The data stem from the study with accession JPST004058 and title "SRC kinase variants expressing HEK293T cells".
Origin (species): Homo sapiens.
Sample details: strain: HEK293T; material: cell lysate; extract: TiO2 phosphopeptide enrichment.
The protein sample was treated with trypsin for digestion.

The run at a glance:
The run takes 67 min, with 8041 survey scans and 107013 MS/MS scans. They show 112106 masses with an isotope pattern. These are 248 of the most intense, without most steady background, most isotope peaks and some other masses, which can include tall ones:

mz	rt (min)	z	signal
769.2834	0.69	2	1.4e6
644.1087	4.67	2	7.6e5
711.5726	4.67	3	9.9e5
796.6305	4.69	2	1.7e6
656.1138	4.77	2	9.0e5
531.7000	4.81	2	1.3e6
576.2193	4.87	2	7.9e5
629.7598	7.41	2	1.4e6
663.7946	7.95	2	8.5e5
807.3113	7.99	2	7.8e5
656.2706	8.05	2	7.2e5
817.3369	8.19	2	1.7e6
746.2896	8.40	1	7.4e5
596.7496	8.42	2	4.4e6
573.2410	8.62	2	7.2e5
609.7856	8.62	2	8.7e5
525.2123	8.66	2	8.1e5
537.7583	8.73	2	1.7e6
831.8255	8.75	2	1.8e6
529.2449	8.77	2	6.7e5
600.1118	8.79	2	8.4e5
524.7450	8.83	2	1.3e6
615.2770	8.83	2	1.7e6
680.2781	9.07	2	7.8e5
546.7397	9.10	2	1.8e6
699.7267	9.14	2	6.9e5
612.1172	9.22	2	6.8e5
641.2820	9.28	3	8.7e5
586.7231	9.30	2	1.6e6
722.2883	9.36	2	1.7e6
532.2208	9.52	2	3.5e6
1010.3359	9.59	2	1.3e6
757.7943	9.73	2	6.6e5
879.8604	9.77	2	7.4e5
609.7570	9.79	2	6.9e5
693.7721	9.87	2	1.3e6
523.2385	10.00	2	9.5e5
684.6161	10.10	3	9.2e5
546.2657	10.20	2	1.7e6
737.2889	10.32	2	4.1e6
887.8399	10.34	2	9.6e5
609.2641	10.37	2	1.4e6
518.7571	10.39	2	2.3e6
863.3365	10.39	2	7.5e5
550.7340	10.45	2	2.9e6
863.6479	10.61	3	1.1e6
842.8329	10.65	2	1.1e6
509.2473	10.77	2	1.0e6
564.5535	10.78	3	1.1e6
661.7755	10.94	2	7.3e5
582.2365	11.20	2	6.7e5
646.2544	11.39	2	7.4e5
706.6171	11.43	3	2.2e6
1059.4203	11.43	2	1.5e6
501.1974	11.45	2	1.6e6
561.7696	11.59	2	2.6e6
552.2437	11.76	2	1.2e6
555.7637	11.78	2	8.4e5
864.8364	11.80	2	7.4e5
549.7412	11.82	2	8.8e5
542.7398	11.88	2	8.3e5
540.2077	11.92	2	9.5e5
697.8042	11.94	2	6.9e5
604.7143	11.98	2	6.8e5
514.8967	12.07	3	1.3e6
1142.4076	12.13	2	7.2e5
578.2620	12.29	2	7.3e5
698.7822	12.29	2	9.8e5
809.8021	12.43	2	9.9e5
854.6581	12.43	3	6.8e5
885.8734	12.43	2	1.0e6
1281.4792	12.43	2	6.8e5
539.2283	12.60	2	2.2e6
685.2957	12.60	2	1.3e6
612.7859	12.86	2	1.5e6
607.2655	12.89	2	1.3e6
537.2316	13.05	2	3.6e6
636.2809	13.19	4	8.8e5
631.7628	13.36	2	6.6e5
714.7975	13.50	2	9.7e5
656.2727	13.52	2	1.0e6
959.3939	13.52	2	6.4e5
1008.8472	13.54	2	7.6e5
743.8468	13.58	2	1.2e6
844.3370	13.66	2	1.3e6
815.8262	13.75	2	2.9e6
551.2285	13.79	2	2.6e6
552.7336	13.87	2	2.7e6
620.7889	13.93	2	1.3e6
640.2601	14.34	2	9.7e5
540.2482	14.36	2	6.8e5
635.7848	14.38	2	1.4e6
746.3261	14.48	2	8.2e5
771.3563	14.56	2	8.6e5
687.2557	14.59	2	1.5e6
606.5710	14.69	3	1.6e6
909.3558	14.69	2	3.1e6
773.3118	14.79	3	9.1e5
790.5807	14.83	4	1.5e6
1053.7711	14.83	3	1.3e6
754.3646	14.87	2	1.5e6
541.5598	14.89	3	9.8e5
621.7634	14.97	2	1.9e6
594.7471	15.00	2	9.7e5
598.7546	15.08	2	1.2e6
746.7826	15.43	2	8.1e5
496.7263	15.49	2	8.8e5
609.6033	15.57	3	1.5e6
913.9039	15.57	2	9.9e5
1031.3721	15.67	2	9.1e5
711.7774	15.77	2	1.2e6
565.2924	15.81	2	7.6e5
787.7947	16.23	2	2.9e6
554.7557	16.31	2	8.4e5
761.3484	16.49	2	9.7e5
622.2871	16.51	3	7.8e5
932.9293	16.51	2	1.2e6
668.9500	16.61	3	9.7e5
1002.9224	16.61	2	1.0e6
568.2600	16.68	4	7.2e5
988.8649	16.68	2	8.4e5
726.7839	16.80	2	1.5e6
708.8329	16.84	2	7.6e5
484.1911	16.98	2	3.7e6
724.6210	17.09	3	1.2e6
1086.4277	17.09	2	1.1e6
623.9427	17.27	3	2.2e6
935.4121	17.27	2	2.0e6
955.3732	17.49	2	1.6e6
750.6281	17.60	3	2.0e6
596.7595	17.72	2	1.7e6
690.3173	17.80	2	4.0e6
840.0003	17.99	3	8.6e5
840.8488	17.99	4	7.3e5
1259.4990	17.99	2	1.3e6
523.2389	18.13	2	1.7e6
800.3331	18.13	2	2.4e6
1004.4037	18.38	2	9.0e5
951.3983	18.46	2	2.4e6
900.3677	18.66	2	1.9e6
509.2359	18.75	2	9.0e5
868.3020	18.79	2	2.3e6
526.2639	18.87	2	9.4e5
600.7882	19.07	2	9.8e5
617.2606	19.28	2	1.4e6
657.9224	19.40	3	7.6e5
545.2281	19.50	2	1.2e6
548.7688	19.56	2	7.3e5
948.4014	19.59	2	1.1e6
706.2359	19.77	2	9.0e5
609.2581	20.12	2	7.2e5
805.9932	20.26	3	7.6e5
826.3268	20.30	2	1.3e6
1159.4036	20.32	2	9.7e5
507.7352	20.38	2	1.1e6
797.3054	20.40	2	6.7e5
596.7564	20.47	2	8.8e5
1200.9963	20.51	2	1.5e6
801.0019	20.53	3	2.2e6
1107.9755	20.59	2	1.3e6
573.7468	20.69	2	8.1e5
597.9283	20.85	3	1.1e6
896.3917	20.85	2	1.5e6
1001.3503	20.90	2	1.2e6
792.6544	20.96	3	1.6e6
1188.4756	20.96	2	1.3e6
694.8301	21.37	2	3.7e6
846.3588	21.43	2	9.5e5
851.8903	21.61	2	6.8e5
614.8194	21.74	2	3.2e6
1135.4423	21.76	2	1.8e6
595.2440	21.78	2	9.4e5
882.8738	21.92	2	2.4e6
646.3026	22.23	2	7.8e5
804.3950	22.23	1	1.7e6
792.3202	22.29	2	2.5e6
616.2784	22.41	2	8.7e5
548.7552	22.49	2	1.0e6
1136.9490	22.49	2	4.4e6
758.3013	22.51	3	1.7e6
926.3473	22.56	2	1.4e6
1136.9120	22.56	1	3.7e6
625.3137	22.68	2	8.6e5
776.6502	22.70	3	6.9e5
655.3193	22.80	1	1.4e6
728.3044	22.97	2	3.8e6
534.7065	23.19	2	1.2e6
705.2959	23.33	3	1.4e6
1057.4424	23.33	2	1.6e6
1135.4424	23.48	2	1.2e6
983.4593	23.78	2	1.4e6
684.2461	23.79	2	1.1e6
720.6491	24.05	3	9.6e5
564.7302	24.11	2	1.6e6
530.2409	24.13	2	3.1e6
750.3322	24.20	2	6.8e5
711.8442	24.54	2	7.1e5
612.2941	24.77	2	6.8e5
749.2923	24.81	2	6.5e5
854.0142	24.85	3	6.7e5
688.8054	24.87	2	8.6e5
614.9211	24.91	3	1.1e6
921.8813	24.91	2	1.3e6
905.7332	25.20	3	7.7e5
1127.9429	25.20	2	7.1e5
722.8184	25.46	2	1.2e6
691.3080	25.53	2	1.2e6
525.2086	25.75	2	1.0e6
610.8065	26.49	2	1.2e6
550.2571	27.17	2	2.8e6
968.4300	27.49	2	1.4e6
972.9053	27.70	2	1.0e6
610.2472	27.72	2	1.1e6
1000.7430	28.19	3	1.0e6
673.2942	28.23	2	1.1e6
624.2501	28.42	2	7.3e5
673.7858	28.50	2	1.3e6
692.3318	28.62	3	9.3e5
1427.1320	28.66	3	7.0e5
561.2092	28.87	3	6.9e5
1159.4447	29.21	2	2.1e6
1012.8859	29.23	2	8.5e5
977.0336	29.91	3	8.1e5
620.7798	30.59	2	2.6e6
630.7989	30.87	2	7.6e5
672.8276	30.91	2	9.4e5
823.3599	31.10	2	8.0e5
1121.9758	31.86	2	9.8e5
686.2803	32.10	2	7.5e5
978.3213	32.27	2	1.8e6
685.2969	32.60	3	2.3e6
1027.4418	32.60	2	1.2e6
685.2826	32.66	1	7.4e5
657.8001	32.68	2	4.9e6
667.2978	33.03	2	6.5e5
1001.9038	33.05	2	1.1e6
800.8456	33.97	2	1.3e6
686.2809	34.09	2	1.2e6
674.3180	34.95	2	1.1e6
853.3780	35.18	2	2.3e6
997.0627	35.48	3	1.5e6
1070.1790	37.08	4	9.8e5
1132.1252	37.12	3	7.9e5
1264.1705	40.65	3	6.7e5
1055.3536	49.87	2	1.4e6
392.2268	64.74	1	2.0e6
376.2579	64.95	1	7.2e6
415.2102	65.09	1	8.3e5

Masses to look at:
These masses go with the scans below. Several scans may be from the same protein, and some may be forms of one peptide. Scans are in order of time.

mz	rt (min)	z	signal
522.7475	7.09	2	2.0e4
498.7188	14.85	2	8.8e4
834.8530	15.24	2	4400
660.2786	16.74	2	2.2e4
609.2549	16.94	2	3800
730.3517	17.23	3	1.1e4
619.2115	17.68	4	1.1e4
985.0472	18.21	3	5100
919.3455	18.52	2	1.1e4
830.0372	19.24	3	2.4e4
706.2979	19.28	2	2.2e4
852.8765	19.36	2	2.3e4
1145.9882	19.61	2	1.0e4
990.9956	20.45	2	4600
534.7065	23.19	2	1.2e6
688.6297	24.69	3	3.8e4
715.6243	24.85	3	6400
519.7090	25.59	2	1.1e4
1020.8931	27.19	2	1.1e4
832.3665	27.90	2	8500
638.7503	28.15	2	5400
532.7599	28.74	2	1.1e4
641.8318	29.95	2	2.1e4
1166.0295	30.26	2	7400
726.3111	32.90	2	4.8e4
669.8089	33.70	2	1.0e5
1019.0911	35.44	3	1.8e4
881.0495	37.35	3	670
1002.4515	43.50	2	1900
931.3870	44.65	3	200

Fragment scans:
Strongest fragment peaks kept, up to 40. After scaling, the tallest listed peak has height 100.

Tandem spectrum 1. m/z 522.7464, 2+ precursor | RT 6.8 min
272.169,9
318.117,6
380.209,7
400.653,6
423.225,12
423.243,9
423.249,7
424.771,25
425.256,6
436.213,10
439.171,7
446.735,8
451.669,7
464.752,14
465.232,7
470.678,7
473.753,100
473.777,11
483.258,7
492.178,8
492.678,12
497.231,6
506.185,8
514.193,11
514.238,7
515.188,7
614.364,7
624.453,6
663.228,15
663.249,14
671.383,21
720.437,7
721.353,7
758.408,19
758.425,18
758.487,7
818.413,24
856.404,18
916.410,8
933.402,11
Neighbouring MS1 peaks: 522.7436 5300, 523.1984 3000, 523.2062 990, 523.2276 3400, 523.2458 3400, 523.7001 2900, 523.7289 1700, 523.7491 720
Ions assigned: 856.40 y6 | 318.12 b3 | 514.24 p-NH3^2
ID: MGEEYFLR
Probability correct: 0.30
Protein: Corticoliberin (CRH, P06850), if the peptide is right

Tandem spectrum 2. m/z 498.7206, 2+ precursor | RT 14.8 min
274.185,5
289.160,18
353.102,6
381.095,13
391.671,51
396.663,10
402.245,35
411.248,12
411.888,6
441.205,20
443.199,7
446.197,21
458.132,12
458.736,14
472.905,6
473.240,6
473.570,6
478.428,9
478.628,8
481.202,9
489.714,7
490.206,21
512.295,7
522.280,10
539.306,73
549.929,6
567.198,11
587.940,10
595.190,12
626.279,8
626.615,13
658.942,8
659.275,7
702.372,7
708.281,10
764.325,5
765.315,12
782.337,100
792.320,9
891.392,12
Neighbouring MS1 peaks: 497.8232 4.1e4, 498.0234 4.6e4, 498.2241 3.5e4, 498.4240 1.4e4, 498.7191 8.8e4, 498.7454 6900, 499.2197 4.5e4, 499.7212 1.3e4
Ions assigned: 289.16 y2 | 402.25 y3 | 539.31 y4 | 782.34 y5 | 391.67 y5^2 | 441.21 y6^2 | 458.13 b3 | 595.19 b4 | 708.28 b5 | 522.28 y4-NH3 | 567.20 a4 | 489.71 p-H2O^2 | 490.21 p-NH3^2 | 353.10 Y(+79.97)H-CO internal | 381.10 Y(+79.97)H internal
ID: DVY(+79.97)HLNR
Probability correct: 0.99
Protein: Myc-associated zinc finger protein (MAZ, P56270) (or a close relative)

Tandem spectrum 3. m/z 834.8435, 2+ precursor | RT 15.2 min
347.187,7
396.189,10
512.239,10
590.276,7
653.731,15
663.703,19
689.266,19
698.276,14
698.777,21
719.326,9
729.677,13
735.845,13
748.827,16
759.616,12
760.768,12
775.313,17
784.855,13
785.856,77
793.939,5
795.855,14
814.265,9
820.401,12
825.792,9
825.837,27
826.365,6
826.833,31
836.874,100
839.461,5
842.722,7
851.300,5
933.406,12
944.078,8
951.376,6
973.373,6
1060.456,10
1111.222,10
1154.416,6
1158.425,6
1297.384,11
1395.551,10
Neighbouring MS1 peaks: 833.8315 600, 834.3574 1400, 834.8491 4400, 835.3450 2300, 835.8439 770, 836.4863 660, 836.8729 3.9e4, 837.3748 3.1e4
Ions assigned: 347.19 y3 | 590.28 y5 | 719.33 y6 | 933.41 y8 | 1395.55 y12 | 698.28 y12^2 | 512.24 b5 | 851.30 b8 | 689.27 y12-H2O^2 | 785.86 p-H3PO4^2 | 825.84 p-H2O^2 | 698.78 y12^2 M+1
ID: SSVHTGS(+79.97)DVEQDAEK
Probability correct: 0.70
Competing matches: SSVHT(+79.97)GSDVEQDAEK - 0.25
The fragments leave the site open.
Protein: MYND-type zinc finger-containing chromatin reader ZMYND8 (ZMYND8, Q9ULU4)

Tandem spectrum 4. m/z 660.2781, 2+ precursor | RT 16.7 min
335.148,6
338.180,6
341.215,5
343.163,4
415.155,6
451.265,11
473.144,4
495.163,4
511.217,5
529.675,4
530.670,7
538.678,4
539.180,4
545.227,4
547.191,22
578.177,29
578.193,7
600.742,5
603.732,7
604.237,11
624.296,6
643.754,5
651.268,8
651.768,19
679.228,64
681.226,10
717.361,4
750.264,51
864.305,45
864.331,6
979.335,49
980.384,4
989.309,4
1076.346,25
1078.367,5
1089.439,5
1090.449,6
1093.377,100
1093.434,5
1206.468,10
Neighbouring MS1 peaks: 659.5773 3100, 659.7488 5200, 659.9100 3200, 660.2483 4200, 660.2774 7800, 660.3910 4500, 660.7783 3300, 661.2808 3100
Ions assigned: 335.15 y2 | 578.18 y3 | 679.23 y4 | 750.26 y5 | 864.31 y6 | 979.34 y7 | 1093.38 y8 | 547.19 y8^2 | 1206.47 y9 | 603.73 y9^2 | 341.22 b3 | 1076.35 y8-NH3 | 538.68 y8-NH3^2 | 624.30 b6-NH3 | 651.27 p-H2O^2 | 651.77 p-NH3^2 | 343.16 IND internal | 415.16 NDNA internal | 539.18 y8-NH3^2 M+1
ID: IINDNATY(+79.97)C(+57.02)R
Probability correct: 0.99
Protein: Nucleolar protein 56 (NOP56, O00567)

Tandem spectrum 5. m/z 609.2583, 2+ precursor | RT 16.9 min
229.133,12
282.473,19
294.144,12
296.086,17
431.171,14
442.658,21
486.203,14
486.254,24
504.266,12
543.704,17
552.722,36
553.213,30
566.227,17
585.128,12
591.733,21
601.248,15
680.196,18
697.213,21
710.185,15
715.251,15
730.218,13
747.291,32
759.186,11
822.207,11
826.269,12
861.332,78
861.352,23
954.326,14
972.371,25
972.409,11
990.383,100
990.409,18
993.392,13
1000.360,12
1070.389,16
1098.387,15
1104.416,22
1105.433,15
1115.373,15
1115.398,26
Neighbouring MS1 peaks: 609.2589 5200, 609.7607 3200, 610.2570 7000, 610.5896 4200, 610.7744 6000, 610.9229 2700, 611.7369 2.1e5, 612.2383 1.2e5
Ions assigned: 504.27 y4 | 747.29 y5 | 861.33 y6 | 431.17 y6^2 | 990.38 y7 | 1104.42 y8 | 552.72 y8^2 | 486.25 y4-H2O | 972.37 y7-H2O | 543.70 y8-H2O^2 | 697.21 b5-NH3 | 826.27 b6-NH3 | 954.33 b7-H2O
ID: LNENY(+79.97)EEVK
Probability correct: 0.99
Protein: Centromere-associated protein E (CENPE, Q02224)

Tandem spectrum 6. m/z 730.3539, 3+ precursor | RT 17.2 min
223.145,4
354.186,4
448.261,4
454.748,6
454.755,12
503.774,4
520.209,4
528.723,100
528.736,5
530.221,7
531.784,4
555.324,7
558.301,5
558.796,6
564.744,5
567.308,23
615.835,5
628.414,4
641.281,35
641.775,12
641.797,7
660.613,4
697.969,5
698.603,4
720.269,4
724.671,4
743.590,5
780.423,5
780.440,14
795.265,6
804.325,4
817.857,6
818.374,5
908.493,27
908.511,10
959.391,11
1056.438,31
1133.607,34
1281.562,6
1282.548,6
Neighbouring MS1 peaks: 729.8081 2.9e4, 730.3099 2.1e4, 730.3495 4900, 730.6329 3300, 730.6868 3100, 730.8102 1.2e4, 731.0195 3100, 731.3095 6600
Ions assigned: 959.39 y7 | 1056.44 y8 | 528.72 y8^2 | 1281.56 y11 | 641.28 y11^2 | 817.86 y14^2 | 555.32 b5 | 780.44 b7 | 908.49 b8 | 454.75 b8^2 | 531.78 b10^2 | 1133.61 b11 | 567.31 b11^2 | 615.84 b12^2 | 520.21 y8-NH3^2 | 558.30 b11-H2O^2 | 558.80 b11-NH3^2 | 724.67 p-NH3^3
ID: KIGQQPQQPGAPPQQDY(+79.97)TK
Probability correct: 0.90
Protein: Far upstream element-binding protein 2 (KHSRP, Q92945)

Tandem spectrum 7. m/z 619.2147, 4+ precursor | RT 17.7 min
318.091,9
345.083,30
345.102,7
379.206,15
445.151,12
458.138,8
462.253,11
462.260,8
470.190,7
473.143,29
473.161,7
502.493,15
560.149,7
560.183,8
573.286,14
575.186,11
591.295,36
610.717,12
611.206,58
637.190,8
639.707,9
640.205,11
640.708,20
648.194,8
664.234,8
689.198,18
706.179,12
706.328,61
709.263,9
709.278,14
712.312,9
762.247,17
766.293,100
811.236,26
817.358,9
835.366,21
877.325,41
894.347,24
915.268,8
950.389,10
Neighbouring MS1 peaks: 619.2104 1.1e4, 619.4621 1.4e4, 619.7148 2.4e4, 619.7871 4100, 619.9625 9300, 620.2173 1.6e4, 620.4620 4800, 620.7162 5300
Ions assigned: none
ID: not identified

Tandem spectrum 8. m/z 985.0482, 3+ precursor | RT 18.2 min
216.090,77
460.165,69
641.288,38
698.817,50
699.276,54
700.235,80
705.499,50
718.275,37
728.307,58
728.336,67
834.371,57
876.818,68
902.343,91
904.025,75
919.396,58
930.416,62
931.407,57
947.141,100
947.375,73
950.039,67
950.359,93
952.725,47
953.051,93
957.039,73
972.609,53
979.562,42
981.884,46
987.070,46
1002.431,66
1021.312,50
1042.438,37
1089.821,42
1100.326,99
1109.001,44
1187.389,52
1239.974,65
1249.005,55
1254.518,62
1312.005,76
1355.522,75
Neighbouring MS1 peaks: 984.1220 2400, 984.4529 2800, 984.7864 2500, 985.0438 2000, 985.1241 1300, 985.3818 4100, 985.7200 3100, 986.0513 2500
Ions assigned: 641.29 y5 | 1312.01 y23^2 | 1355.52 y24^2 | 460.17 b4 | 700.24 b6-NH3
ID: DQSEQETSDADQHVTSNAS(+79.97)DSESSYR
Probability correct: 0.25
Competing matches: DQSEQETSDADQHVTS(+79.97)NASDSESSYR - 0.15; DQSEQETSDADQHVT(+79.97)SNASDSESSYR - 0.10
The fragments leave the site open.
Protein: Isoform 2 of Disks large homolog 1 (DLG1, Q12959-2), if the peptide is right

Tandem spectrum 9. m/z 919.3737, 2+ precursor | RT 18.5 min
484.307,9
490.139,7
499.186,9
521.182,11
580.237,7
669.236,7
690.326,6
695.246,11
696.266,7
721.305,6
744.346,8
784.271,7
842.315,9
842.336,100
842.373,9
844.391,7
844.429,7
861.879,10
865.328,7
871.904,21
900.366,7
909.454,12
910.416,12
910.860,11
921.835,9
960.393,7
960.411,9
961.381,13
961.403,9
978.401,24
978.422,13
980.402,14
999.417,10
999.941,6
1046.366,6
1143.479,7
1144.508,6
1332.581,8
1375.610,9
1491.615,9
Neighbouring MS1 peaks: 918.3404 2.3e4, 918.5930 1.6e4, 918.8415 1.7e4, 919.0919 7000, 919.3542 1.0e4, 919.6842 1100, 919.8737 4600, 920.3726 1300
Ions assigned: 842.34 y7 | 1143.48 y10 | 1491.62 y13 | 695.25 b6 | 744.35 y7-H3PO4 | 490.14 b4-NH3 | 865.33 b8-H2O | 978.40 b9-H2O | 910.86 p-NH3^2
ID: MSQC(+57.02)TSSTIPSSS(+79.97)QEK
Probability correct: 0.20
Competing matches: MSQC(+57.02)TSSTIPSS(+79.97)SQEK - 0.20; MSQC(+57.02)TSSTIPS(+79.97)SSQEK - 0.15
The fragments leave the site open.
Protein: Nuclear receptor coactivator 3 (NCOA3, Q9Y6Q9), if the peptide is right

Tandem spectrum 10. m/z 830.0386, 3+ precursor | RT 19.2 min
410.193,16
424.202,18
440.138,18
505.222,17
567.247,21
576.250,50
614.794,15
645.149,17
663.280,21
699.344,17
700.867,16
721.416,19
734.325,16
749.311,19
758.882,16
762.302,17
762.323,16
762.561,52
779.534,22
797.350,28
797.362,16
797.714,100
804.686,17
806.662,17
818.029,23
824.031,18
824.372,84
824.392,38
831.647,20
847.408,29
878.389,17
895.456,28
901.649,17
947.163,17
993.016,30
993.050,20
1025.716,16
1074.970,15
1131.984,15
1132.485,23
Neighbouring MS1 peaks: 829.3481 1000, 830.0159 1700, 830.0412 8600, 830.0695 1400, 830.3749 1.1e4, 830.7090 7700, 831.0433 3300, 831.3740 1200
Ions assigned: 734.33 y6 | 847.41 y7 | 424.20 y7^2 | 1131.98 y20^2 | 576.25 b10^2 | 663.28 b12^2 | 567.25 b10-H2O^2 | 762.32 b14-NH3^2 | 824.03 p-H2O^3 | 824.37 p-NH3^3 | 1132.49 y20^2 M+1
ID: KPDGVKES(+79.97)TESSNTTIEDEDVK
Probability correct: 0.20
Competing matches: KPDGVKESTESS(+79.97)NTTIEDEDVK - 0.10; KPDGVKESTES(+79.97)SNTTIEDEDVK - 0.10; KPDGVKESTESSNTT(+79.97)IEDEDVK - 0.10
The fragments leave the site open.
Protein: Calcium/calmodulin-dependent protein kinase type II subunit delta (CAMK2D, Q13557), if the peptide is right

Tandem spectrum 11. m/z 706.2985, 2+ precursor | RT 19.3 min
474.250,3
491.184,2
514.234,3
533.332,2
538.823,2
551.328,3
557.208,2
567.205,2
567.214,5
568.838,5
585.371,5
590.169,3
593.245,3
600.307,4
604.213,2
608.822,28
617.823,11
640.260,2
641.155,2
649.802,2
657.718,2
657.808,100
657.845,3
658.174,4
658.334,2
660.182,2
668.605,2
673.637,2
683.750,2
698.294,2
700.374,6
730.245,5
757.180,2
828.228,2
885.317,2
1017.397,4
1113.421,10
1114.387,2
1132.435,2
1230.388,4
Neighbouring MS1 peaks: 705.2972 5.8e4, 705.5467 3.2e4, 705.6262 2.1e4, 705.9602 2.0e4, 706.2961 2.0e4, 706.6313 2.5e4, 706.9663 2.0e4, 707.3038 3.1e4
Ions assigned: 474.25 y4 | 1113.42 y9 | 557.21 y9^2 | 1017.40 b10-H2O
ID: GAVAPC(+57.02)QSS(+79.97)PMAR
Probability correct: 0.45
Competing matches: GAVAPC(+57.02)QS(+79.97)SPMAR - 0.15
The fragments leave the site open.
Protein: Myb/SANT-like DNA-binding domain-containing protein 7 (MSANTD7, A0A1W2PQ72), if the peptide is right

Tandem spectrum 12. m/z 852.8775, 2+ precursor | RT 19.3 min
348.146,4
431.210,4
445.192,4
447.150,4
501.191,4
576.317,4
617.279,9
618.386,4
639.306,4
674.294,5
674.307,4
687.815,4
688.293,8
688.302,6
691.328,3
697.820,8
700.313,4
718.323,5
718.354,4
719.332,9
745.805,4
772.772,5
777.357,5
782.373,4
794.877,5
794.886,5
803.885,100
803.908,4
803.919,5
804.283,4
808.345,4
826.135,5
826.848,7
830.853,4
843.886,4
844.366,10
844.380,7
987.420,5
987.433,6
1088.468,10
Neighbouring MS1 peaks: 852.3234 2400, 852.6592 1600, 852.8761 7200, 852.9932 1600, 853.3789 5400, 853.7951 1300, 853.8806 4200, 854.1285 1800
Ions assigned: 674.29 y5 | 987.42 y8 | 1088.47 y9 | 688.29 y12^2 | 745.81 y13^2 | 431.21 b4 | 617.28 b6 | 718.32 b7 | 576.32 y5-H3PO4 | 639.31 y12-H3PO4^2 | 700.31 b7-H2O | 687.82 b13-NH3^2 | 803.89 p-H3PO4^2 | 844.37 p-NH3^2
ID: TLDTGETPSETKMS(+79.97)K
Probability correct: 0.65
Competing matches: TLDTGETPSET(+79.97)KMSK - 0.20
The fragments leave the site open.
Protein: CCR4-NOT transcription complex subunit 11 (CNOT11, Q9UKZ1)

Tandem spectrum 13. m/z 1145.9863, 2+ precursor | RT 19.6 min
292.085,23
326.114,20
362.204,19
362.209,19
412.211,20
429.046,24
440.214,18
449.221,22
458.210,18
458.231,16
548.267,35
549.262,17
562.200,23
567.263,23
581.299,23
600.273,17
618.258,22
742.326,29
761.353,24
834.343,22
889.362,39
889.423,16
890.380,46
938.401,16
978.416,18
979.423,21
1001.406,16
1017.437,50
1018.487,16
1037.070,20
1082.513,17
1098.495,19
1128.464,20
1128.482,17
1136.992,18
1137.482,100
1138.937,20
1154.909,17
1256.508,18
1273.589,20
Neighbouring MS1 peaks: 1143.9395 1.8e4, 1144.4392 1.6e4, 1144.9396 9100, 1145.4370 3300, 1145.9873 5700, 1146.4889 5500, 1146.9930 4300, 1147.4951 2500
Ions assigned: 362.20 y3 | 548.27 y5 | 1273.59 y12 | 1017.44 y19^2 | 458.23 b4 | 618.26 b5 | 889.36 b8 | 1128.48 y11-NH3 | 440.21 b4-H2O | 742.33 b7-H2O | 1001.41 b9-NH3 | 1128.46 b10-H2O | 1136.99 p-H2O^2 | 1137.48 p-NH3^2
ID: EQSIC(+57.02)AAEEQPAEDGQGETNK
Probability correct: 0.90
Protein: Translocation protein SEC63 homolog (SEC63, Q9UGP8)

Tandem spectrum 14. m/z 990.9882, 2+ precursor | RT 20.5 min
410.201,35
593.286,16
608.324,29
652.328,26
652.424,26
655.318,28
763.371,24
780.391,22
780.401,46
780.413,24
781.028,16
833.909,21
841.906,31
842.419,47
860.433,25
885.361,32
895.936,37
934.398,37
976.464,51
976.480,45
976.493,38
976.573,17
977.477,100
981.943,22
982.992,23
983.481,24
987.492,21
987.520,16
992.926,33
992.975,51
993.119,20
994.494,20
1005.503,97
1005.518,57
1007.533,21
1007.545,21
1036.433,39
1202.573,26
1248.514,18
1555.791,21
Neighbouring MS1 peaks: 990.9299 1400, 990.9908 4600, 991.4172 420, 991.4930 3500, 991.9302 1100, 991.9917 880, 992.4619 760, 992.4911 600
Ions assigned: 976.48 y8 | 841.91 y15^2 | 652.33 b6 | 780.40 b7 | 1005.52 b10 | 410.20 b4-NH3 | 763.37 b7-NH3 | 860.43 b8-NH3 | 987.49 b10-H2O
ID: IGQQPQQPGAPPQQDYTK
Probability correct: 0.60
Protein: Far upstream element-binding protein 2 (KHSRP, Q92945), if the peptide is right

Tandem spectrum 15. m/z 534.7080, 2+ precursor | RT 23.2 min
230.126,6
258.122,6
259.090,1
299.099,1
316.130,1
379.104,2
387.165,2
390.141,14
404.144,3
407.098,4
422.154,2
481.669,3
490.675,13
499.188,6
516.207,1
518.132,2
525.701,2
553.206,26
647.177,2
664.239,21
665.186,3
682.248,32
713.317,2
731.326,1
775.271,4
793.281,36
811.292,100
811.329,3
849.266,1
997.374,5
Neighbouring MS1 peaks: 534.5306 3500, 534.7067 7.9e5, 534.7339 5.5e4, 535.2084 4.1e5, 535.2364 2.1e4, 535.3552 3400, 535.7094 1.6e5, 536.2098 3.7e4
Ions assigned: 390.14 y2 | 553.21 y3 | 682.25 y4 | 811.29 y5 | 997.37 y6 | 499.19 y6^2 | 258.12 b2 | 387.17 b3 | 516.21 b4 | 664.24 y4-H2O | 793.28 y5-H2O | 490.68 y6-NH3^2 | 230.13 a2 | 525.70 p-H2O^2 | 259.09 EE internal | 316.13 WE internal | 379.10 YY(+79.97)-CO internal | 404.14 EEY-H2O internal | 407.10 YY(+79.97) internal | 422.15 EEY internal | 665.19 EEYY(+79.97) internal
ID: AWEEYY(+79.97)K
Probability correct: 0.95
Competing matches: AWEEY(+79.97)YK - 0.05
The fragments leave the site open.
Protein: Far upstream element-binding protein 2 (KHSRP, Q92945) (or a close relative)

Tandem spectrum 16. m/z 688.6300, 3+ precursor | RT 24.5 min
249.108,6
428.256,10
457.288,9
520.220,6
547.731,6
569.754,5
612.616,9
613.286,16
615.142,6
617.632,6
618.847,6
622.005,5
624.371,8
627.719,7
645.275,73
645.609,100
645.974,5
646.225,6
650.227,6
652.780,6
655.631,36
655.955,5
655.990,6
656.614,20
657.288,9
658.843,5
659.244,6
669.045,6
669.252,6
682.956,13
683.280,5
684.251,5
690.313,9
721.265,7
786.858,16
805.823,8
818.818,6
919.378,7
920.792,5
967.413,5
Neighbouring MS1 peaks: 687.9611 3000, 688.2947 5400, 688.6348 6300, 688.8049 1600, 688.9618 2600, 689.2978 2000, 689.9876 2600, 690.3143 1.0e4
Ions assigned: none
ID: no reliable match

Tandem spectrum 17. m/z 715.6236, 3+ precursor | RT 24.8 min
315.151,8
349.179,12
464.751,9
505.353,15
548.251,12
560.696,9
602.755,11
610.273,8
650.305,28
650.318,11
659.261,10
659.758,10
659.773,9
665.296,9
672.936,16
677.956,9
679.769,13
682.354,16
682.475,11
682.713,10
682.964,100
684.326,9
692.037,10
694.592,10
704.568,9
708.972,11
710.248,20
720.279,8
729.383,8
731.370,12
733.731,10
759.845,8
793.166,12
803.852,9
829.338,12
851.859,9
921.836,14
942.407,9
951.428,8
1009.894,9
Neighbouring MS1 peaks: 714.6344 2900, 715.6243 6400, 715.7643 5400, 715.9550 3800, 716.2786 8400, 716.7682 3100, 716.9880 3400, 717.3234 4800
Ions assigned: 729.38 y7 | 560.70 y10^2 | 851.86 y15^2 | 829.34 b6 | 921.84 b15^2 | 731.37 b6-H3PO4 | 659.76 b11-H3PO4^2 | 682.96 p-H3PO4^3
ID: KFS(+79.97)KEEPVS(+79.97)S(+79.97)GPEEAVGK
Probability correct: 0.55
Protein: Nucleolar protein 56 (NOP56, O00567), if the peptide is right

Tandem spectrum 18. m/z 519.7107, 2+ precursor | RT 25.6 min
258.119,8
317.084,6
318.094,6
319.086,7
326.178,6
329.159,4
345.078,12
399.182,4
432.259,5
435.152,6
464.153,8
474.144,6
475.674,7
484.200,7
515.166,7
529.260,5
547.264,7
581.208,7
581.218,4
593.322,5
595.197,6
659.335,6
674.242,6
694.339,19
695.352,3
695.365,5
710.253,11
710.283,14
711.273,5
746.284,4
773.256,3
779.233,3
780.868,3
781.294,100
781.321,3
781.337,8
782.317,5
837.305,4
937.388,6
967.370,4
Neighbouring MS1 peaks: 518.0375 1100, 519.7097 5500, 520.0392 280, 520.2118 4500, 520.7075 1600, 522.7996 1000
Ions assigned: 581.21 y3 | 710.25 y4 | 781.29 y5 | 967.37 y6 | 258.12 b2 | 329.16 b3 | 475.67 y6-NH3^2
ID: AWAEY(+79.97)YR
Probability correct: 0.55
Competing matches: AWAEYY(+79.97)R - 0.35
The fragments leave the site open.
Protein: Far upstream element-binding protein 2 (KHSRP, Q92945) (or a close relative)

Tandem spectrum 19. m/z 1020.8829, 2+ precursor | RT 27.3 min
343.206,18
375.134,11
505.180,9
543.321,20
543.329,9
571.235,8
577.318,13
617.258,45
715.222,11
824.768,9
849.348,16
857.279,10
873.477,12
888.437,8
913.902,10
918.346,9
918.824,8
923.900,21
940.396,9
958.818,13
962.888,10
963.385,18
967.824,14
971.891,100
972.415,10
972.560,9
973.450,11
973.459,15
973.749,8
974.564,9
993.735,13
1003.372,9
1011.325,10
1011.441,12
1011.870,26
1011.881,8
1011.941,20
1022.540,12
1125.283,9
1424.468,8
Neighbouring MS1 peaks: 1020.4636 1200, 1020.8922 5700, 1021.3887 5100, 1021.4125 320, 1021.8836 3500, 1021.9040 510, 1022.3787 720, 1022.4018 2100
Ions assigned: 343.21 y3 | 543.33 y5 | 888.44 y8 | 375.13 b3 | 617.26 b5 | 849.35 y15-H3PO4^2 | 971.89 p-H3PO4^2 | 1011.87 p-H2O^2
ID: MNEEISS(+79.97)DS(+79.97)ESESLAPR
Probability correct: 0.45
Competing matches: MNEEIS(+79.97)SDS(+79.97)ESESLAPR - 0.20; MNEEIS(+79.97)S(+79.97)DSESESLAPR - 0.15; MNEEISS(+79.97)DSES(+79.97)ESLAPR - 0.05
The fragments leave the site open.
Protein: U3 small nucleolar RNA-interacting protein 2 (RRP9, O43818)

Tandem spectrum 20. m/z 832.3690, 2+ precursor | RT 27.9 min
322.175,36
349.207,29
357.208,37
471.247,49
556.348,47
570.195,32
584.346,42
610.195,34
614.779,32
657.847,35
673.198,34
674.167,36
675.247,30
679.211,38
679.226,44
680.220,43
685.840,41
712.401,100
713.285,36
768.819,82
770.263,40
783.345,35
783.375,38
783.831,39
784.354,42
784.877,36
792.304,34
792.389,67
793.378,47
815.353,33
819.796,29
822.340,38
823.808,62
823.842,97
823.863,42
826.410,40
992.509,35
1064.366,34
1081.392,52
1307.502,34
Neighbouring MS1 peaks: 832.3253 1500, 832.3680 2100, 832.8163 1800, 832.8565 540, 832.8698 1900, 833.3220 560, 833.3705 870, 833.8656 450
Ions assigned: 679.21 y4 | 792.30 y5 | 1307.50 y9 | 357.21 b3 | 471.25 b4 | 584.35 b5 | 712.40 b6 | 614.78 b9^2 | 556.35 a5 | 783.38 p-H3PO4^2 | 823.84 p-NH3^2
ID: KLDNLQC(+57.02)LY(+79.97)C(+57.02)EK
Probability correct: 0.99
Protein: Zinc finger protein 277 (ZNF277, Q9NRM2)

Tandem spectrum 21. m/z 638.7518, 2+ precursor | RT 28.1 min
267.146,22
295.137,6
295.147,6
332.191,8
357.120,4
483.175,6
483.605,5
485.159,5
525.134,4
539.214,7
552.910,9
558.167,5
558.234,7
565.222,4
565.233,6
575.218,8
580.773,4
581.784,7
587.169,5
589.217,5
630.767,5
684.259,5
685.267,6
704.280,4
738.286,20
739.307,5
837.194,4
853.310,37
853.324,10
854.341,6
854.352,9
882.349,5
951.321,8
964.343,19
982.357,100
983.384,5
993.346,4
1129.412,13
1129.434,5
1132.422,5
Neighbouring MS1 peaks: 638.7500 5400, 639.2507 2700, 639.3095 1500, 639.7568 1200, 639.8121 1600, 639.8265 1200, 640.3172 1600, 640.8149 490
Ions assigned: 332.19 y3 | 575.22 y4 | 738.29 y5 | 853.31 y6 | 982.36 y7 | 1129.43 y8 | 565.22 y8^2 | 295.15 b2 | 539.21 b4 | 964.34 y7-H2O | 483.18 y7-NH3^2 | 684.26 b5-H2O | 267.15 a2
ID: FFEDYY(+79.97)GQK
Probability correct: 0.90
Competing matches: FFEDY(+79.97)YGQK - 0.10
The fragments leave the site open.
Protein: Polycomb group protein ASXL1 (ASXL1, Q8IXJ9)

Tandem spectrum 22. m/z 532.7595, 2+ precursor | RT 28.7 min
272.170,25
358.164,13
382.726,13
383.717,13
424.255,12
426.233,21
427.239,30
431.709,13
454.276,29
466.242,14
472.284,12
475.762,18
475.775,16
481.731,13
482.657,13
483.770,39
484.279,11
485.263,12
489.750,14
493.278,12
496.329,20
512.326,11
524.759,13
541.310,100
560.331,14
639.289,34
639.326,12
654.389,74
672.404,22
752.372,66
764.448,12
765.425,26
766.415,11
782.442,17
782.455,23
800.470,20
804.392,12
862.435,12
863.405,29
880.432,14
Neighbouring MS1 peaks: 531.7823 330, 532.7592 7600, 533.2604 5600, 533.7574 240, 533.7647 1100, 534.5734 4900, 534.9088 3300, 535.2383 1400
Ions assigned: 272.17 y2 | 639.29 y5 | 752.37 y6 | 880.43 y7 | 426.23 b4 | 454.28 y4-H3PO4 | 541.31 y5-H3PO4 | 654.39 y6-H3PO4 | 782.46 y7-H3PO4 | 863.41 y7-NH3 | 431.71 y7-H2O^2 | 483.77 p-H3PO4^2
ID: SPQLSLS(+79.97)PR
Probability correct: 0.90
Competing matches: SPQLS(+79.97)LSPR - 0.10
The fragments leave the site open.
Protein: Protein Wiz (WIZ, O95785)

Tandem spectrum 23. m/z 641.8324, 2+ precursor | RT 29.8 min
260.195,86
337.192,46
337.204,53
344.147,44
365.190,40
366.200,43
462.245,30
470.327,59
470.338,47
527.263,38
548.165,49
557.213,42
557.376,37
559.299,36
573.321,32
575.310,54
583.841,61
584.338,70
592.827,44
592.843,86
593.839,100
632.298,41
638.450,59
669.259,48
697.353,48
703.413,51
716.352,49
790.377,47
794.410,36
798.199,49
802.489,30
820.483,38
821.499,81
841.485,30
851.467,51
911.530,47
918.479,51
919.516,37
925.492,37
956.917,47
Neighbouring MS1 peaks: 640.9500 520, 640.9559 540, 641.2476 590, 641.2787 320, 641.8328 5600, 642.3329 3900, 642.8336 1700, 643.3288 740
Ions assigned: 260.20 y2 | 470.34 y4 | 918.48 y8 | 365.19 b4 | 462.25 b5 | 559.30 b6 | 820.48 y8-H3PO4 | 925.49 b10-H3PO4 | 592.84 p-H3PO4^2
ID: GLGHPPSS(+79.97)PLLK
Probability correct: 0.65
Competing matches: GLGHPPS(+79.97)SPLLK - 0.25
The fragments leave the site open.
Protein: Protein Wiz (WIZ, O95785)

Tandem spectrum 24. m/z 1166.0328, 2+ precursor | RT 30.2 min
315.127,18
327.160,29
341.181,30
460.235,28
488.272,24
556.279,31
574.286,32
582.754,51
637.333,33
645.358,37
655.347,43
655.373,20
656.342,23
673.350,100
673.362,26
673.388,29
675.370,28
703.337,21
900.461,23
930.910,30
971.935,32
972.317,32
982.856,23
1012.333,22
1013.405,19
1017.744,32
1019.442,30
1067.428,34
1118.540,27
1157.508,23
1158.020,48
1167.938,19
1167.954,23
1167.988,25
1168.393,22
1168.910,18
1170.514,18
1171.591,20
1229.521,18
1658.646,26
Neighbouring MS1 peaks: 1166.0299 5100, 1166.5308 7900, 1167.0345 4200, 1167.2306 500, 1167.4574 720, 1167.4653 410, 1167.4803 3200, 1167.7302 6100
Ions assigned: 900.46 y8 | 574.29 b6 | 673.35 b7 | 556.28 b6-H2O | 655.35 b7-H2O | 645.36 a7 | 1157.51 p-NH3^2
ID: SGQSLTVPESTYT(+79.97)SIQGDPQR
Probability correct: 0.20
Competing matches: SGQSLTVPESTY(+79.97)TSIQGDPQR - 0.15; SGQSLTVPEST(+79.97)YTSIQGDPQR - 0.10; SGQSLTVPES(+79.97)TYTSIQGDPQR - 0.05
The fragments leave the site open.
Protein: Phosphoprotein associated with glycosphingolipid-enriched microdomains 1 (PAG1, Q9NWQ8), if the peptide is right

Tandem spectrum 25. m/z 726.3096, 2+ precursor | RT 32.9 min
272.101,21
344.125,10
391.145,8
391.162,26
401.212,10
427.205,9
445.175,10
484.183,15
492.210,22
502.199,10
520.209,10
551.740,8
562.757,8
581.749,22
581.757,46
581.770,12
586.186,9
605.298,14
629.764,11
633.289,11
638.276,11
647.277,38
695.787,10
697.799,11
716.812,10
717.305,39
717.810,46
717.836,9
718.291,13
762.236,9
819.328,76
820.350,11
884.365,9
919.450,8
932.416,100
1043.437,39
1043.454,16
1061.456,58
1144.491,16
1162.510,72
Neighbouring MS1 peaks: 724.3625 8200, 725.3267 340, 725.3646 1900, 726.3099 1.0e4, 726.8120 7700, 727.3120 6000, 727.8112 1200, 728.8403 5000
Ions assigned: 819.33 y6 | 932.42 y7 | 1061.46 y8 | 1162.51 y9 | 581.76 y9^2 | 647.28 y10^2 | 697.80 y11^2 | 391.16 b4 | 520.21 b5 | 633.29 b6 | 1043.44 y8-H2O | 1144.49 y9-H2O | 638.28 y10-H2O^2 | 502.20 b5-H2O | 492.21 a5 | 605.30 a6 | 717.31 p-H2O^2 | 717.81 p-H2O^2 M+1
ID: GTMTEIY(+79.97)NDLSK
Probability correct: 0.98
Protein: MYND-type zinc finger-containing chromatin reader ZMYND8 (ZMYND8, Q9ULU4)

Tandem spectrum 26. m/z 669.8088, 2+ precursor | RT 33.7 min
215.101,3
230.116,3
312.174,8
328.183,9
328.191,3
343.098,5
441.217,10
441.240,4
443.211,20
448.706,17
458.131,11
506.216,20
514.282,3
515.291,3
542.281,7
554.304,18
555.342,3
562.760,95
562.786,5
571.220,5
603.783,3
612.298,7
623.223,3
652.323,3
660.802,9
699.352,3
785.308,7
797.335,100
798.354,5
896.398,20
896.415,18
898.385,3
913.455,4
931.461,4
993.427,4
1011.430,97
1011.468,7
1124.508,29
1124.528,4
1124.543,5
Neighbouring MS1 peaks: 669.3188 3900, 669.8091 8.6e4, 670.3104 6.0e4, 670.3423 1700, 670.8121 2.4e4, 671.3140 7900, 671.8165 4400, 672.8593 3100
Ions assigned: 312.17 y2 | 441.22 y3 | 554.30 y4 | 797.34 y5 | 896.40 y6 | 448.71 y6^2 | 1011.43 y7 | 506.22 y7^2 | 1124.51 y8 | 562.76 y8^2 | 612.30 y9^2 | 215.10 b2 | 328.18 b3 | 443.21 b4 | 542.28 b5 | 785.31 b6 | 898.39 b7 | 993.43 y7-H2O | 603.78 y9-NH3^2 | 514.28 a5 | 660.80 p-H2O^2 | 458.13 DVY(+79.97) internal | 623.22 Y(+79.97)IEH internal
ID: DVLDVY(+79.97)IEHR
Probability correct: 0.99
Protein: DNA replication licensing factor MCM7 (MCM7, P33993)

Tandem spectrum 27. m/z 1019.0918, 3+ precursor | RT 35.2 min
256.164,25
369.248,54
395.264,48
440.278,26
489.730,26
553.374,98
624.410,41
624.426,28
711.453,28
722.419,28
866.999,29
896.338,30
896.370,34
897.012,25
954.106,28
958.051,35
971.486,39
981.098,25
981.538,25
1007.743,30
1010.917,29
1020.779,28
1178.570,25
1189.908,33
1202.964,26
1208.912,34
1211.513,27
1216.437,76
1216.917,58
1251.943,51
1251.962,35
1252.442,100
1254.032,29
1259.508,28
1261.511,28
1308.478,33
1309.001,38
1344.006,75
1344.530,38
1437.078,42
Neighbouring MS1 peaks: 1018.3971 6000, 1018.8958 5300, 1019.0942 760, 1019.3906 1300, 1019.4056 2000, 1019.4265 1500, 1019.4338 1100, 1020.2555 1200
Ions assigned: 1216.44 y20^2 | 1251.94 y21^2 | 1308.48 y22^2 | 1344.01 y23^2 | 256.16 b3 | 369.25 b4 | 440.28 b5 | 553.37 b6 | 624.41 b7 | 711.45 b8 | 1202.96 y21-H3PO4^2 | 1259.51 y22-H3PO4^2 | 1252.44 y21^2 M+1
ID: LAALALASSENSSST(+79.97)PEEC(+57.02)EEMS(+79.97)EKPK
Probability correct: 0.15
Competing matches: LAALALASSENSSS(+79.97)TPEEC(+57.02)EEMS(+79.97)EKPK - 0.10; LAALALASSENSS(+79.97)STPEEC(+57.02)EEMS(+79.97)EKPK - 0.05
The fragments leave the site open.
Protein: Nucleolar protein 56 (NOP56, O00567), if the peptide is right

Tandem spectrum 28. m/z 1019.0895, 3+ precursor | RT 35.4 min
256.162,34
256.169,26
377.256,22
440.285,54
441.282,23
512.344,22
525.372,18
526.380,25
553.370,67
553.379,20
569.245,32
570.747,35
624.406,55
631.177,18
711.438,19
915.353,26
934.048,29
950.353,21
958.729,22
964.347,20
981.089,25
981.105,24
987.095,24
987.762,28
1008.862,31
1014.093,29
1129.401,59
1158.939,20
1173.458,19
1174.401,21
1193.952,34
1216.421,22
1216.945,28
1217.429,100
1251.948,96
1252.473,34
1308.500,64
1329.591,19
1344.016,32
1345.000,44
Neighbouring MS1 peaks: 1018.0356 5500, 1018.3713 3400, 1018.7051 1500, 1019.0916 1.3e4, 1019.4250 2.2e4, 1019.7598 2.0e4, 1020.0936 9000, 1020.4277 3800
Ions assigned: 964.35 y15^2 | 1129.40 y18^2 | 1216.42 y20^2 | 1251.95 y21^2 | 1308.50 y22^2 | 1344.02 y23^2 | 256.17 b3 | 440.29 b5 | 553.37 b6 | 624.41 b7 | 711.44 b8 | 915.35 y15-H3PO4^2 | 525.37 a6
ID: LAALALASSENSSST(+79.97)PEEC(+57.02)EEMS(+79.97)EKPK
Probability correct: 0.30
Competing matches: LAALALASSENSSS(+79.97)TPEEC(+57.02)EEMS(+79.97)EKPK - 0.15; LAALALASSENSSS(+79.97)T(+79.97)PEEC(+57.02)EEMSEKPK - 0.15; LAALALASSENSS(+79.97)STPEEC(+57.02)EEMS(+79.97)EKPK - 0.10
The fragments leave the site open.
Protein: Nucleolar protein 56 (NOP56, O00567), if the peptide is right

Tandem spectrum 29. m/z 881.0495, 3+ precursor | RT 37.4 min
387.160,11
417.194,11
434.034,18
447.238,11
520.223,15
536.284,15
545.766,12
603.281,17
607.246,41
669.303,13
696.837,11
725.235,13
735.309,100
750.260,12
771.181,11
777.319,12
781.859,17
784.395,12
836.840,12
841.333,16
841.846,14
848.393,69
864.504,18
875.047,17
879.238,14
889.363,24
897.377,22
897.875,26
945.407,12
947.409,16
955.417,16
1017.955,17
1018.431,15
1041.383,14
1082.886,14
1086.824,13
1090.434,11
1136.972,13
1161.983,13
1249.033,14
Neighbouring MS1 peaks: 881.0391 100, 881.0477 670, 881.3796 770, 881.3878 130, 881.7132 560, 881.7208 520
Ions assigned: 607.25 y5 | 735.31 y6 | 848.39 y7 | 545.77 y9^2 | 603.28 y10^2 | 387.16 b4 | 897.38 b16^2 | 1017.96 b18^2 | 1161.98 b20^2 | 945.41 b17-NH3^2 | 875.05 p-H2O^3 | 897.88 b16^2 M+1
ID: NASNPLAHY(+79.97)DTTADEILQQC(+57.02)DGK
Probability correct: 0.45
Competing matches: NASNPLAHYDTT(+79.97)ADEILQQC(+57.02)DGK - 0.15; NASNPLAHYDT(+79.97)TADEILQQC(+57.02)DGK - 0.15; NAS(+79.97)NPLAHYDTTADEILQQC(+57.02)DGK - 0.10
The fragments leave the site open.
Protein: Cystathionine beta-synthase (CBS, P35520)

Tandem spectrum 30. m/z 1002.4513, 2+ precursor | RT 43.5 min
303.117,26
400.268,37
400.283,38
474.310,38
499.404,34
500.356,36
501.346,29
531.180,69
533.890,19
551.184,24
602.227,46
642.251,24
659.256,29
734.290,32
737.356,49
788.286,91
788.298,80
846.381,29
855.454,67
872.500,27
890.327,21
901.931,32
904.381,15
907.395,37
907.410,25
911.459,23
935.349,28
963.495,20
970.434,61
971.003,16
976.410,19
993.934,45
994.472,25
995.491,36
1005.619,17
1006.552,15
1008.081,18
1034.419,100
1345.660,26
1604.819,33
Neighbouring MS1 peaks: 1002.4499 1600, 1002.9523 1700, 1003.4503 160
Ions assigned: 400.27 y3 | 855.45 y6 | 1345.66 y10 | 737.36 y12^2 | 531.18 b4 | 602.23 b5 | 659.26 b6 | 788.29 b7 | 935.35 b8 | 1034.42 b9 | 907.41 y15-NH3^2 | 993.93 p-NH3^2
ID: (+42.01)-MQNDAGEFVDLY(+79.97)VPRK
Probability correct: 0.99
Protein: Small ribosomal subunit protein eS21 (RPS21, P63220)

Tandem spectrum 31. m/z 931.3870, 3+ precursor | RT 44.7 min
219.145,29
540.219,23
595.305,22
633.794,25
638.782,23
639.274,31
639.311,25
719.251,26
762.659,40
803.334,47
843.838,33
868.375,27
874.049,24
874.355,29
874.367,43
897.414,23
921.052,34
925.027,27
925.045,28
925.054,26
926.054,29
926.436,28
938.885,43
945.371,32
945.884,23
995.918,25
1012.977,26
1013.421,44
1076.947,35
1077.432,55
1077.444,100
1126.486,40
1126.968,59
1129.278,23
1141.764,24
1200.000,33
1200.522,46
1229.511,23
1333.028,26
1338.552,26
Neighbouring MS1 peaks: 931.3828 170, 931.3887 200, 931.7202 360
Ions assigned: 803.33 y6 | 874.37 y15^2 | 938.89 y16^2 | 1076.95 y18^2 | 1126.49 y19^2 | 1200.00 y20^2 | 1338.55 y23^2 | 540.22 b5 | 639.27 b6 | 945.37 b17^2 | 843.84 b15-NH3^2 | 925.05 p-H2O^3 | 1077.44 y18^2 M+1
ID: N(+0.98)GYGFVEFEDSRDADDAVY(+79.97)ELNGK isolated at M+1
Probability correct: 0.90
Protein: Serine/arginine-rich splicing factor 6 (SRSF6, Q13247)

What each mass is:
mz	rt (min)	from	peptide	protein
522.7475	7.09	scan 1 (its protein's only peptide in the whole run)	MGEEYFLR (only a guess)	CRH, if the peptide is right (rests on one peptide)
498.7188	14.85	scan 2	DVY(+79.97)HLNR	MAZ (or a close relative)
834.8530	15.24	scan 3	SSVHTGS(+79.97)DVEQDAEK (site uncertain)	ZMYND8
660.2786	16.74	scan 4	IINDNATY(+79.97)C(+57.02)R	NOP56
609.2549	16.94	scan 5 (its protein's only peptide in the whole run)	LNENY(+79.97)EEVK	CENPE (rests on one peptide)
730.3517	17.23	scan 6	KIGQQPQQPGAPPQQDY(+79.97)TK	KHSRP
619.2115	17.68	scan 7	no label	-
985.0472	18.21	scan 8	DQSEQETSDADQHVTSNAS(+79.97)DSESSYR (only a guess)	DLG1, if the peptide is right
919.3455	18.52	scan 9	MSQC(+57.02)TSSTIPSSS(+79.97)QEK (only a guess)	NCOA3, if the peptide is right
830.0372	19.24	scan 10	KPDGVKES(+79.97)TESSNTTIEDEDVK (only a guess)	CAMK2D, if the peptide is right
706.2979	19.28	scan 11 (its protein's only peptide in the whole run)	GAVAPC(+57.02)QSS(+79.97)PMAR (only a guess)	MSANTD7, if the peptide is right (rests on one peptide)
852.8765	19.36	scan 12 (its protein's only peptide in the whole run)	TLDTGETPSETKMS(+79.97)K (site uncertain)	CNOT11 (rests on one peptide)
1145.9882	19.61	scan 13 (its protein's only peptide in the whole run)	EQSIC(+57.02)AAEEQPAEDGQGETNK	SEC63 (rests on one peptide)
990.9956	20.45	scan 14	IGQQPQQPGAPPQQDYTK (uncertain)	KHSRP, if the peptide is right
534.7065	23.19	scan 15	AWEEYY(+79.97)K (site uncertain)	KHSRP (or a close relative)
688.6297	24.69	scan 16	no label	-
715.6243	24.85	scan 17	KFS(+79.97)KEEPVS(+79.97)S(+79.97)GPEEAVGK (uncertain)	NOP56, if the peptide is right
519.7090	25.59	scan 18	AWAEY(+79.97)YR (site uncertain)	KHSRP (or a close relative)
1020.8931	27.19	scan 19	MNEEISS(+79.97)DS(+79.97)ESESLAPR (site uncertain)	RRP9
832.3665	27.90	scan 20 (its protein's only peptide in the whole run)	KLDNLQC(+57.02)LY(+79.97)C(+57.02)EK	ZNF277 (rests on one peptide)
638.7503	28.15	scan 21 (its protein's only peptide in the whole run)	FFEDYY(+79.97)GQK (site uncertain)	ASXL1 (rests on one peptide)
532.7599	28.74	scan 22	SPQLSLS(+79.97)PR (site uncertain)	WIZ
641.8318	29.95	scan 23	GLGHPPSS(+79.97)PLLK (site uncertain)	WIZ
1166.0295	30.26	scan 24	SGQSLTVPESTYT(+79.97)SIQGDPQR (only a guess)	PAG1, if the peptide is right
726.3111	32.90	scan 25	GTMTEIY(+79.97)NDLSK	ZMYND8
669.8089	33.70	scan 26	DVLDVY(+79.97)IEHR	MCM7
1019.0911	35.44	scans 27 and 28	LAALALASSENSSST(+79.97)PEEC(+57.02)EEMS(+79.97)EKPK (only a guess)	NOP56, if the peptide is right
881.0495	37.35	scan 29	NASNPLAHY(+79.97)DTTADEILQQC(+57.02)DGK (site uncertain)	CBS
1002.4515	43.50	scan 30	(+42.01)-MQNDAGEFVDLY(+79.97)VPRK	RPS21
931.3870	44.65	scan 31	N(+0.98)GYGFVEFEDSRDADDAVY(+79.97)ELNGK isolated at M+1	SRSF6

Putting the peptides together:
- Scans 3 and 25: 2 peptides of MYND-type zinc finger-containing chromatin reader ZMYND8 (ZMYND8, Q9ULU4). These scans cover residues 438-452 and 939-950 of its 1186 residues.
- Scans 6, 15 and 18: 3 peptides of Far upstream element-binding protein 2 (KHSRP, Q92945). These scans cover residues 621-646 and 677-683 of its 711 residues. 2 of the peptides could also come from a close relative. Scan 14 may belong here too.
- Scans 22 and 23: 2 peptides of Protein Wiz (WIZ, O95785). These scans cover residues 976-987 and 1006-1014 of its 1651 residues.